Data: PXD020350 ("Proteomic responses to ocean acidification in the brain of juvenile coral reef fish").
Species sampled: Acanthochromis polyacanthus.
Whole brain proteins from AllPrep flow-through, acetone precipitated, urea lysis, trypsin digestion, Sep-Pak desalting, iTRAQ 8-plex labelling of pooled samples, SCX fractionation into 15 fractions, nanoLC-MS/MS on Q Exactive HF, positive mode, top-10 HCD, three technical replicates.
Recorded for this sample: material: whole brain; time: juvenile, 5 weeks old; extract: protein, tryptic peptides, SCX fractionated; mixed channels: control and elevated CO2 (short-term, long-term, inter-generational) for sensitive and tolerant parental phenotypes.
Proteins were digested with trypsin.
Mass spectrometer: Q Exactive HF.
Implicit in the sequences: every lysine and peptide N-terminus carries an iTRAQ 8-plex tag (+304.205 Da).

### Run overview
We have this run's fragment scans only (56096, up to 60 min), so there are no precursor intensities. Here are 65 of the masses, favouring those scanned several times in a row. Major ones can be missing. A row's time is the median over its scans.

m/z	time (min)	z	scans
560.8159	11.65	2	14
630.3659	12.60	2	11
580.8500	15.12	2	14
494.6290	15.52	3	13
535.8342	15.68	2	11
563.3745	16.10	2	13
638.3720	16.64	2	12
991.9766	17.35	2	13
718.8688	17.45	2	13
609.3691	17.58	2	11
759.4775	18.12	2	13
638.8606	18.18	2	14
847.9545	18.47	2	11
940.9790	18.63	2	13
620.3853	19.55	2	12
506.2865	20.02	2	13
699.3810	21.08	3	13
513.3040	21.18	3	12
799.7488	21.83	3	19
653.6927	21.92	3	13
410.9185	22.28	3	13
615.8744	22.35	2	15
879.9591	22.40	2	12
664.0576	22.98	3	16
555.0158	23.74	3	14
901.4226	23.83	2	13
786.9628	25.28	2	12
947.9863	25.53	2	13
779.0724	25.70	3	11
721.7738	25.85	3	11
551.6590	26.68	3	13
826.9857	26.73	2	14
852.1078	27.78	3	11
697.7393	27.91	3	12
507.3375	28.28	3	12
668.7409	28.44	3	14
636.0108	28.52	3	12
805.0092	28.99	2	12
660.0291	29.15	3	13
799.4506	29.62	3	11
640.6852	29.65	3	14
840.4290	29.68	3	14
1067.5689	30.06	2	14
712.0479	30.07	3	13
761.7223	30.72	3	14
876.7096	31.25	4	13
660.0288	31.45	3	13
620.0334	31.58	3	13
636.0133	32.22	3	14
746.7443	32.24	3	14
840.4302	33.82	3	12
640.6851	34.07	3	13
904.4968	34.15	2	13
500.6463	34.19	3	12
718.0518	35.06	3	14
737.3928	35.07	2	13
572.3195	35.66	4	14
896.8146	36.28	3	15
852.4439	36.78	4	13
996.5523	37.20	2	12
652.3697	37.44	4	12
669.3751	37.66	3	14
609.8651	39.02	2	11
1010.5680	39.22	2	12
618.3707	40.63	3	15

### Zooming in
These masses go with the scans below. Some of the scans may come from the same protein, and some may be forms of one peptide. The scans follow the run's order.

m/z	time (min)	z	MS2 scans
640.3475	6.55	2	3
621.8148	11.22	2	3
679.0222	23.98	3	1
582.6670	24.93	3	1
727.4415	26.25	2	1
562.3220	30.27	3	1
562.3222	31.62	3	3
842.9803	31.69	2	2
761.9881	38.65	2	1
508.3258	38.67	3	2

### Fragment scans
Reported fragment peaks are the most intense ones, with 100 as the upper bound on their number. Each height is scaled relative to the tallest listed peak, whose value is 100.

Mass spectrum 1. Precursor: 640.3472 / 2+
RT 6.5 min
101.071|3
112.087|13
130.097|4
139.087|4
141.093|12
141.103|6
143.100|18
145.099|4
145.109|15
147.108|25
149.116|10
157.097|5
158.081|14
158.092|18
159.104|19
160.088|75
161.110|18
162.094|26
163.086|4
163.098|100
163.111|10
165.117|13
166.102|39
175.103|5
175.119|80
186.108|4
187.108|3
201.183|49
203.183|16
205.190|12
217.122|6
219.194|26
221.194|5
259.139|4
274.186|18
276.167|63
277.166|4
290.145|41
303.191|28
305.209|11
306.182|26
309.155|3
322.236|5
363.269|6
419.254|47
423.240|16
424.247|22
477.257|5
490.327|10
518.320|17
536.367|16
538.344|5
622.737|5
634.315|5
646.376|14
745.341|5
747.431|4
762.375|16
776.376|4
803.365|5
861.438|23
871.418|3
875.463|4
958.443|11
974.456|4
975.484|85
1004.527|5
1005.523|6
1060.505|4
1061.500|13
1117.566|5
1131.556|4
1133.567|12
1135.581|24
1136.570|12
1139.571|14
Fragment ions: 175.119 y1+, 276.167 y2+, 634.315 y5+, 762.375 y6+, 861.438 y7+, 419.254 b1+, 518.320 b2+, 646.376 b3+, 747.431 b4+, 1004.527 b6+, 158.092 y1-NH3+, 259.139 y2-NH3+, 745.341 y6-NH3+, 490.327 a2+, 101.071 imm(Q), 112.087 imm(R-NH3), 1005.523 b6+ isotope
Best match: NVQTQETR
How sure: secure
Source protein: Protein tyrosine phosphatase receptor type Na (A0A3Q1F311)

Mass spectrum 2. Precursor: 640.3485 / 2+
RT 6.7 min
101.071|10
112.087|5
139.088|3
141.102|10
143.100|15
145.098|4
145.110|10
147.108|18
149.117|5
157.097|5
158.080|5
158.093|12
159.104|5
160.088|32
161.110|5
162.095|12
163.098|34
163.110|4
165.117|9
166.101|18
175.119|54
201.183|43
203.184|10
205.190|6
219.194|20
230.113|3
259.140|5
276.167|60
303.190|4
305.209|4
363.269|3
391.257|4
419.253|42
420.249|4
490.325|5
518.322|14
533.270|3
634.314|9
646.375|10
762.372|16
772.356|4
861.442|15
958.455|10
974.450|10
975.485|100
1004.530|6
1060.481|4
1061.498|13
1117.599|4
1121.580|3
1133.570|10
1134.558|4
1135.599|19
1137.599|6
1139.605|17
The same precursor as scan 1 and at about the same time. The peaks in common include scan 1's b2+, b3+, b6+, y1+, y2+, y5+, y6+ and y7+.
Fragment ions: 175.119 y1+, 276.167 y2+, 533.270 y4+, 634.314 y5+, 762.372 y6+, 861.442 y7+, 419.253 b1+, 518.322 b2+, 646.375 b3+, 1004.530 b6+, 158.093 y1-NH3+, 259.140 y2-NH3+, 391.257 a1+, 490.325 a2+, 101.071 imm(Q), 112.087 imm(R-NH3)
Best match: NVQTQETR
How sure: secure
Source protein: Protein tyrosine phosphatase receptor type Na (A0A3Q1F311)

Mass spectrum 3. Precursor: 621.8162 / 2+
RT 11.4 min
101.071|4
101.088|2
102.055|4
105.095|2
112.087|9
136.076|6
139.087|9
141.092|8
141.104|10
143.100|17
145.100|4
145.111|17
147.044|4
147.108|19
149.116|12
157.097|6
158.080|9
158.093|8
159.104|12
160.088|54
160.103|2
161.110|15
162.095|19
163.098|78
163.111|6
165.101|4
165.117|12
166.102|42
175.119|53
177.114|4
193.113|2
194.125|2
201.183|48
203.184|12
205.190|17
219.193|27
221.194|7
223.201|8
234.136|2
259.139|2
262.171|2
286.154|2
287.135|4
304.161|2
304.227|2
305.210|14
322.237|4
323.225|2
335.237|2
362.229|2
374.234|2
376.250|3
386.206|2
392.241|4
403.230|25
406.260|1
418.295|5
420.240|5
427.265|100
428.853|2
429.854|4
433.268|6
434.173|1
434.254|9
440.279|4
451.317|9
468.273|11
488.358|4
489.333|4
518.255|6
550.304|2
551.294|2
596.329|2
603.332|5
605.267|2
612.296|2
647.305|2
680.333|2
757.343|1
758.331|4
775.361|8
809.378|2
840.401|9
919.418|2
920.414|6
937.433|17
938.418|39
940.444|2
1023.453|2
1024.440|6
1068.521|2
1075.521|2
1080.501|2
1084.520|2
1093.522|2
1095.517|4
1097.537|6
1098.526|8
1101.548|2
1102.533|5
Fragment ions: 175.119 y1+, 304.161 y2+, 403.230 y3+, 518.255 y4+, 647.305 y5+, 775.361 y6+, 468.273 b1+, 596.329 b2+, 840.401 b4+, 1068.521 b6+, 158.093 y1-NH3+, 286.154 y2-H2O+, 287.135 y2-NH3+, 386.206 y3-NH3+, 757.343 y6-H2O+, 758.331 y6-NH3+, 440.279 a1+, 101.071 imm(Q), 102.055 imm(E), 112.087 imm(R-NH3), 136.076 imm(Y), 305.210 intact tag
Best match: YQEDVER
How sure: secure
Source protein: Protein tyrosine phosphatase receptor type Na (A0A3Q1F311)

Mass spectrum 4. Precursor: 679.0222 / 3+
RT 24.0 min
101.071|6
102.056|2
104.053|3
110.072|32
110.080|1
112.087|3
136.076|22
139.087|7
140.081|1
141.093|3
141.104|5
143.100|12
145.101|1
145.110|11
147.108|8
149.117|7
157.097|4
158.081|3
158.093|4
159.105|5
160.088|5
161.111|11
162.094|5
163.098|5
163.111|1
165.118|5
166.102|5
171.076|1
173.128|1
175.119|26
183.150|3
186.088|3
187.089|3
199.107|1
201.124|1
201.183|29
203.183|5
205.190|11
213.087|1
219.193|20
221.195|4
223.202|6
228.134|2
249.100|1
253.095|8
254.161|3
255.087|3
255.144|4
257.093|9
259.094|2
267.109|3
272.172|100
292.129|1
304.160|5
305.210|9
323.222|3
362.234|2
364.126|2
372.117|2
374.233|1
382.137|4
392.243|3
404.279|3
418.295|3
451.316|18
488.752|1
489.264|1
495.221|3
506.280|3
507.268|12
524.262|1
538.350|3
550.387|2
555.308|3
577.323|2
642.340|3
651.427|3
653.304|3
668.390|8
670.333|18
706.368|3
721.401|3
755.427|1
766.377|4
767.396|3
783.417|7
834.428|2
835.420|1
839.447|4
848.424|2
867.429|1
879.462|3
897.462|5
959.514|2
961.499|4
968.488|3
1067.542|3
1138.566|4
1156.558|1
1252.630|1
Fragment ions: 175.119 y1+, 272.172 y2+, 524.262 y4+, 653.304 y5+, 766.377 y6+, 879.462 y7+, 1067.542 y9+, 1138.566 y10+, 1252.630 y11+, 392.243 b1+, 507.268 b2+, 670.333 b3+, 783.417 b4+, 897.462 b5+, 968.488 b6+, 1156.558 b8+, 158.093 y1-NH3+, 254.161 y2-H2O+, 255.144 y2-NH3+, 489.264 b2-H2O+, 642.340 a3+, 755.427 a4+, 186.088 internal-NA, 213.087 internal-DP, 228.134 internal-IN, 249.100 internal-EH-H2O, 253.095 internal-HD, 267.109 internal-EH, 364.126 internal-EHD-H2O, 382.137 internal-EHD, 495.221 internal-IEHD, 102.056 imm(E), 110.072 imm(H), 112.087 imm(R-NH3), 136.076 imm(Y), 305.210 intact tag
Best match: SDYINASTIIEHDPR
How sure: probable
Source protein: a variant or close relative of Protein tyrosine phosphatase receptor type Na (A0A3Q1F311)

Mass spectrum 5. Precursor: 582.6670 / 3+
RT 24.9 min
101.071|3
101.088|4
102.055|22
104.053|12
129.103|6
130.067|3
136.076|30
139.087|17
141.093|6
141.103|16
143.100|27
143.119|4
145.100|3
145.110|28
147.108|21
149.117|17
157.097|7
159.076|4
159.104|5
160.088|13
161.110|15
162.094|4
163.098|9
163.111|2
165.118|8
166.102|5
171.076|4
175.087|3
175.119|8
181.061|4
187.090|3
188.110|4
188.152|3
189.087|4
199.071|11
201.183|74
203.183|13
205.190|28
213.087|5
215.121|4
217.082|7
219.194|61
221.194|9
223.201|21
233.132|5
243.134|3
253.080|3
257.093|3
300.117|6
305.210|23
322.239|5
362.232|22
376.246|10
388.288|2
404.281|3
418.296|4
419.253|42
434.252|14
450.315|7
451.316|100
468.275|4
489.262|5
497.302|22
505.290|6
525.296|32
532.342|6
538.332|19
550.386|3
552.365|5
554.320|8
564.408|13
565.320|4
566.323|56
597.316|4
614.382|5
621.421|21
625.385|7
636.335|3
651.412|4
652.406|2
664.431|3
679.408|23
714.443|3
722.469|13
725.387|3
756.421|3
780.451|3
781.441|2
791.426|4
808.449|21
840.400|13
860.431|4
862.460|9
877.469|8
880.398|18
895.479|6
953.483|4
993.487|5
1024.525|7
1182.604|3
Fragment ions: 451.316 y1+, 564.408 y2+, 621.421 y3+, 722.469 y4+, 419.253 b1+, 566.323 b2+, 679.408 b3+, 808.449 b4+, 895.479 b5+, 1024.525 b6+, 1182.604 b8+, 525.296 y7-H2O++, 791.426 b4-NH3+, 877.469 b5-H2O+, 538.332 a2+, 651.412 a3+, 780.451 a4+, 102.055 imm(E), 305.210 intact tag
Best match: NFLESETGLK
How sure: secure
Source protein: Protein tyrosine phosphatase receptor type Na (A0A3Q1F311)

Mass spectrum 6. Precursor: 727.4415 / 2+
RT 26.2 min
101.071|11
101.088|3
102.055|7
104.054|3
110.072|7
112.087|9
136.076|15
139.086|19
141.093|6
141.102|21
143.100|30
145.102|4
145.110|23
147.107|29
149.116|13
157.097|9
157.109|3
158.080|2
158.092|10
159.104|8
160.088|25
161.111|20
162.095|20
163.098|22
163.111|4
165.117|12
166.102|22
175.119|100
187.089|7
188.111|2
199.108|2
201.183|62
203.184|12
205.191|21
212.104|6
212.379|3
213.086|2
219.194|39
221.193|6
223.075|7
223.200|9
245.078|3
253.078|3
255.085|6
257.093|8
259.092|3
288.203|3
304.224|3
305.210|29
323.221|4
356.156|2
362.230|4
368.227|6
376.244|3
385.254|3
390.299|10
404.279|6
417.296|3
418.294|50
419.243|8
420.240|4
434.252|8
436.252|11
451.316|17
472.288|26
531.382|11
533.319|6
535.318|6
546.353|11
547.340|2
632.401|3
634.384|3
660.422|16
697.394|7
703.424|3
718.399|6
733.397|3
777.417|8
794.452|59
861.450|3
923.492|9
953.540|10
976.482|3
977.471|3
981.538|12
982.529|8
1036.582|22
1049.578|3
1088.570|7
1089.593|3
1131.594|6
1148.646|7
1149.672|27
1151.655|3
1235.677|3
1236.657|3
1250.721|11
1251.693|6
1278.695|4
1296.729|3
Fragment ions: 175.119 y1+, 288.203 y2+, 385.254 y3+, 472.288 y4+, 697.394 y6+, 794.452 y7+, 923.492 y8+, 1036.582 y9+, 418.294 b1+, 531.382 b2+, 660.422 b3+, 157.109 y1-H2O+, 158.092 y1-NH3+, 368.227 y3-NH3+, 777.417 y7-NH3+, 1148.646 b8-H2O+, 390.299 a1+, 101.071 imm(Q), 102.055 imm(E), 112.087 imm(R-NH3), 305.210 intact tag
Best match: ILEPPQSPLR
How sure: probable
Source protein: Protein tyrosine phosphatase receptor type Na (A0A3Q1F311)

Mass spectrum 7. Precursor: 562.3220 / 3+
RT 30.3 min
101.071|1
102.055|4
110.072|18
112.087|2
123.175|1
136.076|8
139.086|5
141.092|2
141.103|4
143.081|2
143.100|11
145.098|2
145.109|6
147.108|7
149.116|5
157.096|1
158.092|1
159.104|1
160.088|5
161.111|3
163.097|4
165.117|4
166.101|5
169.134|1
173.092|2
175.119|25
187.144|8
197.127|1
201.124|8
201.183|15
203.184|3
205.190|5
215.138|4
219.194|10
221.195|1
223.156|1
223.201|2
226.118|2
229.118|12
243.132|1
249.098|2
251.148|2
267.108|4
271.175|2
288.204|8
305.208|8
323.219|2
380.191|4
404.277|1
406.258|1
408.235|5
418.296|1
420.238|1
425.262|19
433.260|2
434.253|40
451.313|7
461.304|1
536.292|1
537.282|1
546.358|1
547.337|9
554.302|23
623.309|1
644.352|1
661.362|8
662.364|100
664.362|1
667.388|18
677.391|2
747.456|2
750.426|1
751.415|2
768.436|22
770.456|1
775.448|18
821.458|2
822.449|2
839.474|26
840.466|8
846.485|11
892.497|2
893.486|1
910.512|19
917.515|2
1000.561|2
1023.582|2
Fragment ions: 175.119 y1+, 288.204 y2+, 425.262 y3+, 554.302 y4+, 667.388 y5+, 768.436 y6+, 839.474 y7+, 420.238 y7++, 910.512 y8+, 1023.582 y9+, 434.253 b1+, 547.337 b2+, 662.364 b3+, 775.448 b4+, 846.485 b5+, 917.515 b6+, 158.092 y1-NH3+, 271.175 y2-NH3+, 408.235 y3-NH3+, 536.292 y4-H2O+, 537.282 y4-NH3+, 750.426 y6-H2O+, 751.415 y6-NH3+, 821.458 y7-H2O+, 822.449 y7-NH3+, 892.497 y8-H2O+, 893.486 y8-NH3+, 644.352 b3-H2O+, 1000.561 b7-H2O+, 406.258 a1+, 747.456 a4+, 143.081 internal-AA, 145.098 internal-AT-CO, 173.092 internal-AT, 187.144 internal-TL-CO, 197.127 internal-TL-H2O, 201.124 internal-ID-CO, 215.138 internal-TL, 223.156 internal-HI-CO, 229.118 internal-ID, 243.132 internal-LE, 249.098 internal-EH-H2O, 251.148 internal-HI, 267.108 internal-EH, 380.191 internal-LEH, 102.055 imm(E), 110.072 imm(H), 112.087 imm(R-NH3)
Best match: EIDIAATLEHIR
How sure: secure
Source protein: Protein tyrosine phosphatase receptor type Na (A0A3Q1F311)

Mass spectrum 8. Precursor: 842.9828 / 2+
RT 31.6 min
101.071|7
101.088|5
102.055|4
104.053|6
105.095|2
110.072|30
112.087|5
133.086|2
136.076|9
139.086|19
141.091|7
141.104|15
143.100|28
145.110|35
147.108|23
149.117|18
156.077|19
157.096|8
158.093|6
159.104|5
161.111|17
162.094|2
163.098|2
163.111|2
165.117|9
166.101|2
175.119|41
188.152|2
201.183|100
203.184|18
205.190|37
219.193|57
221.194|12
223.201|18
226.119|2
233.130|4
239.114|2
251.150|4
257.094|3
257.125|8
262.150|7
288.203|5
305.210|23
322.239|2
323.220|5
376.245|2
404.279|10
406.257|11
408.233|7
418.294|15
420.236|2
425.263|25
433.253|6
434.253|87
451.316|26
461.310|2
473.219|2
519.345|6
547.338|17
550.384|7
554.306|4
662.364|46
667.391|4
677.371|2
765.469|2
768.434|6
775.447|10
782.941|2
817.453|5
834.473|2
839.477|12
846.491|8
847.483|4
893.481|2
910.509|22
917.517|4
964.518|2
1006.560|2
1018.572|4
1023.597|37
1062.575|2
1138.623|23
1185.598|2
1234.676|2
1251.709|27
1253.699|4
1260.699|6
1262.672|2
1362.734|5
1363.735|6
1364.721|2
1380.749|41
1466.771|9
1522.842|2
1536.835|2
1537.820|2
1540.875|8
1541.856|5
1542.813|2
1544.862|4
The same neutral mass as scan 7, in a different charge state. Shared peaks include that scan's y3+, y4+, y5+, y6+, y7+, y7++, y8+ and y9+.
Fragment ions: 175.119 y1+, 288.203 y2+, 425.263 y3+, 554.306 y4+, 667.391 y5+, 768.434 y6+, 839.477 y7+, 420.236 y7++, 910.509 y8+, 1023.597 y9+, 1138.623 y10+, 1251.709 y11+, 434.253 b1+, 547.338 b2+, 662.364 b3+, 775.447 b4+, 846.491 b5+, 917.517 b6+, 1018.572 b7+, 1260.699 b9+, 158.093 y1-NH3+, 408.233 y3-NH3+, 893.481 y8-NH3+, 1006.560 y9-NH3+, 1234.676 y11-NH3+, 406.257 a1+, 519.345 a2+, 834.473 prec-NH3++, 102.055 imm(E), 110.072 imm(H), 112.087 imm(R-NH3), 305.210 intact tag
Best match: EIDIAATLEHIR
How sure: secure
Source protein: Protein tyrosine phosphatase receptor type Na (A0A3Q1F311)

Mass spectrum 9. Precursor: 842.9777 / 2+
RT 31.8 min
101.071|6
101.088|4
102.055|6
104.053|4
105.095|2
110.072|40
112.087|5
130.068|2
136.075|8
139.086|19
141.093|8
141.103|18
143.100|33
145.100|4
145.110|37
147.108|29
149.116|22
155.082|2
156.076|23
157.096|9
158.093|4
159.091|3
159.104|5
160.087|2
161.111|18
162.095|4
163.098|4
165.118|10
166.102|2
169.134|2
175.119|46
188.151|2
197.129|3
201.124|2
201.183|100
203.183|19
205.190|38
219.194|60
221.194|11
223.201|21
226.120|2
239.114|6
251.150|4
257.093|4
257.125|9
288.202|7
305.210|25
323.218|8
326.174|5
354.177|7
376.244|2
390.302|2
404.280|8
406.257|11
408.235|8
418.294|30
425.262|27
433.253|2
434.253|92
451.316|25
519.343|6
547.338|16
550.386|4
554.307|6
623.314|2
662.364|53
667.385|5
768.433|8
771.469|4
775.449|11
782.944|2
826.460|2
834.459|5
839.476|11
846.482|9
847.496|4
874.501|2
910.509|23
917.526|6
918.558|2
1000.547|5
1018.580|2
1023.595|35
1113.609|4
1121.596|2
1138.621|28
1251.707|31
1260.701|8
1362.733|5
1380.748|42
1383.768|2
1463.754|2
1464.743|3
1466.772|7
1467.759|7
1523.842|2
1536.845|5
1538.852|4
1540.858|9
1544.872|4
The same neutral mass as scan 7, in a different charge state, but 2 min later. Recurring here: that scan's y2+, y3+, y4+, y5+, y6+, y7+, y8+ and y9+.
Fragment ions: 175.119 y1+, 288.202 y2+, 425.262 y3+, 554.307 y4+, 667.385 y5+, 768.433 y6+, 839.476 y7+, 910.509 y8+, 1023.595 y9+, 1138.621 y10+, 1251.707 y11+, 434.253 b1+, 547.338 b2+, 662.364 b3+, 775.449 b4+, 846.482 b5+, 917.526 b6+, 1018.580 b7+, 1260.701 b9+, 158.093 y1-NH3+, 408.235 y3-NH3+, 1121.596 y10-NH3+, 1000.547 b7-H2O+, 406.257 a1+, 519.343 a2+, 834.459 prec-NH3++, 102.055 imm(E), 110.072 imm(H), 112.087 imm(R-NH3), 305.210 intact tag
Best match: EIDIAATLEHIR
How sure: secure
Source protein: Protein tyrosine phosphatase receptor type Na (A0A3Q1F311)

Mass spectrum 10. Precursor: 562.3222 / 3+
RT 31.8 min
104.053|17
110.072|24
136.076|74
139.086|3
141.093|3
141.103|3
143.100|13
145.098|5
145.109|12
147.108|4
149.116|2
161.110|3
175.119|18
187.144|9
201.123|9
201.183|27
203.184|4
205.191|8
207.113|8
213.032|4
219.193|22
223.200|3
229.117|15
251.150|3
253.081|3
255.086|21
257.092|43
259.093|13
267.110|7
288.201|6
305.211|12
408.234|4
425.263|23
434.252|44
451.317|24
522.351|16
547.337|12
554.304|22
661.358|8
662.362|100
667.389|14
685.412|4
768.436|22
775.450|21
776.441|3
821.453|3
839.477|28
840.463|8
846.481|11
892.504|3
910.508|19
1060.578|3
The same precursor as scan 7, but 2 min later. Shared peaks include that scan's y1+, y2+, y3+, y4+, y5+, y6+, y7+ and y8+.
Fragment ions: 175.119 y1+, 288.201 y2+, 425.263 y3+, 554.304 y4+, 667.389 y5+, 768.436 y6+, 839.477 y7+, 910.508 y8+, 434.252 b1+, 547.337 b2+, 662.362 b3+, 775.450 b4+, 846.481 b5+, 408.234 y3-NH3+, 821.453 y7-H2O+, 892.504 y8-H2O+, 201.123 internal-ID-CO, 229.117 internal-ID, 251.150 internal-HI, 267.110 internal-EH, 110.072 imm(H), 305.211 intact tag
Best match: EIDIAATLEHIR
How sure: secure
Source protein: Protein tyrosine phosphatase receptor type Na (A0A3Q1F311)

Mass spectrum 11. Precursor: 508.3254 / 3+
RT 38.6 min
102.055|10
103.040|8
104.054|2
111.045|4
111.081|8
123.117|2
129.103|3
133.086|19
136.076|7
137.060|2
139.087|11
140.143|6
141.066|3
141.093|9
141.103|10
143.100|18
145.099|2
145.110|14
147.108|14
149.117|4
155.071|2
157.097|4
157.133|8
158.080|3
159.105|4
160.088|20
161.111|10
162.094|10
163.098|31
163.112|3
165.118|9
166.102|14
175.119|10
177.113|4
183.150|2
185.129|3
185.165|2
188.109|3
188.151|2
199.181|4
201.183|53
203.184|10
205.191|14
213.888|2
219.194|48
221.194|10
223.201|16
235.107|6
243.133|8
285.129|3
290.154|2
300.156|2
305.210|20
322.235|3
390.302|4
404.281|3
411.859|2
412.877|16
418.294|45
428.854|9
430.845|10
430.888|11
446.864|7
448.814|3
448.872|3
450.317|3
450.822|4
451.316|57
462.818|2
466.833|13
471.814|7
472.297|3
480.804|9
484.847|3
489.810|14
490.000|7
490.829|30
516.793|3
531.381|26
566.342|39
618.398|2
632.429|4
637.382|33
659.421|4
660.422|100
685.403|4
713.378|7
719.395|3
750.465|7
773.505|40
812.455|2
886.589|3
Fragment ions: 451.316 y1+, 566.342 y2+, 637.382 y3+, 750.465 y4+, 418.294 b1+, 531.381 b2+, 660.422 b3+, 773.505 b4+, 886.589 b5+, 390.302 a1+, 632.429 a3+, 300.156 internal-LAD, 102.055 imm(E), 305.210 intact tag
Best match: LLELLADK
How sure: secure
Source protein: Protein tyrosine phosphatase receptor type Na (A0A3Q1F311)

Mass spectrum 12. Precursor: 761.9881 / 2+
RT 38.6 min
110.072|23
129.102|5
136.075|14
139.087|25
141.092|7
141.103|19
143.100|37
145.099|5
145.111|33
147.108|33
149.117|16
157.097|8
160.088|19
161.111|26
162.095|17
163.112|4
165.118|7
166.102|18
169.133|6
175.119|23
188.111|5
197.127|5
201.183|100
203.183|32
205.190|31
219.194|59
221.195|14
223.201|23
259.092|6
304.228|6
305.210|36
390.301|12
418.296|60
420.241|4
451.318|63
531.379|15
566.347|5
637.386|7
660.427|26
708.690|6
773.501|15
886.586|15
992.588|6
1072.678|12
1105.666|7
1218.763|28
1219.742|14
Same neutral mass as scan 11, in a different charge state and at about the same time. Recurring here: scan 11's b1+, b2+, b3+, b4+, b5+, y1+, y2+ and y3+.
Fragment ions: 451.318 y1+, 566.347 y2+, 637.386 y3+, 992.588 y6+, 1105.666 y7+, 418.296 b1+, 531.379 b2+, 660.427 b3+, 773.501 b4+, 886.586 b5+, 390.301 a1+, 305.210 intact tag
Best match: LLELLADK
How sure: secure
Source protein: Protein tyrosine phosphatase receptor type Na (A0A3Q1F311)

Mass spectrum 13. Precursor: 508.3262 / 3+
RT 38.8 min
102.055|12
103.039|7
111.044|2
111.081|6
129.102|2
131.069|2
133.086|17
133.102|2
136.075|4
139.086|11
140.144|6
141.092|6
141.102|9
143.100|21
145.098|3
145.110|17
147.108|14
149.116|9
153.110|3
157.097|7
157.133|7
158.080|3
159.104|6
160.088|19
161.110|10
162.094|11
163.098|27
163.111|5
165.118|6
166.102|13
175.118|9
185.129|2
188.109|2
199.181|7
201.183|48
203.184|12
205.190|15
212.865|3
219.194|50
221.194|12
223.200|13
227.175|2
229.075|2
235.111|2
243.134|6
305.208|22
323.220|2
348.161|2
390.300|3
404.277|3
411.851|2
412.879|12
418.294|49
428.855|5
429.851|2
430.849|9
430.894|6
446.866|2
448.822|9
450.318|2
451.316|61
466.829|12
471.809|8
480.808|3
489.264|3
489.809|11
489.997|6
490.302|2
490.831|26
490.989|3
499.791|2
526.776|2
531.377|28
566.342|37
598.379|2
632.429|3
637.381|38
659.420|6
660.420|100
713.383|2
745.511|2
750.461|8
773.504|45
Same precursor as scan 11 and at about the same time. The peaks in common include that scan's b1+, b2+, b3+, b4+, y1+, y2+, y3+ and y4+.
Fragment ions: 451.316 y1+, 566.342 y2+, 637.381 y3+, 750.461 y4+, 418.294 b1+, 531.377 b2+, 660.420 b3+, 773.504 b4+, 390.300 a1+, 632.429 a3+, 745.511 a4+, 102.055 imm(E), 305.208 intact tag
Best match: LLELLADK
How sure: secure
Source protein: Protein tyrosine phosphatase receptor type Na (A0A3Q1F311)

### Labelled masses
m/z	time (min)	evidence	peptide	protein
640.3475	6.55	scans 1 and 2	NVQTQETR	Protein tyrosine phosphatase receptor type Na (A0A3Q1F311)
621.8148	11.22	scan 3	YQEDVER	Protein tyrosine phosphatase receptor type Na (A0A3Q1F311)
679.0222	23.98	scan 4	SDYINASTIIEHDPR	a variant or close relative of Protein tyrosine phosphatase receptor type Na (A0A3Q1F311)
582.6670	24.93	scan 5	NFLESETGLK	Protein tyrosine phosphatase receptor type Na (A0A3Q1F311)
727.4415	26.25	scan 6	ILEPPQSPLR	Protein tyrosine phosphatase receptor type Na (A0A3Q1F311)
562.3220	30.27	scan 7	EIDIAATLEHIR	Protein tyrosine phosphatase receptor type Na (A0A3Q1F311)
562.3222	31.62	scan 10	EIDIAATLEHIR	Protein tyrosine phosphatase receptor type Na (A0A3Q1F311)
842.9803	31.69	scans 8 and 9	EIDIAATLEHIR	Protein tyrosine phosphatase receptor type Na (A0A3Q1F311)
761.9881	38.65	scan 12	LLELLADK	Protein tyrosine phosphatase receptor type Na (A0A3Q1F311)
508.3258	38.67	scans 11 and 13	LLELLADK	Protein tyrosine phosphatase receptor type Na (A0A3Q1F311)

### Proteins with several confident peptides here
- Scans 1, 2, 3, 4, 5, 6, 7, 8, 9, 10, 11, 12 and 13: 7 peptides of Protein tyrosine phosphatase receptor type Na (A0A3Q1F311) or of its close relatives.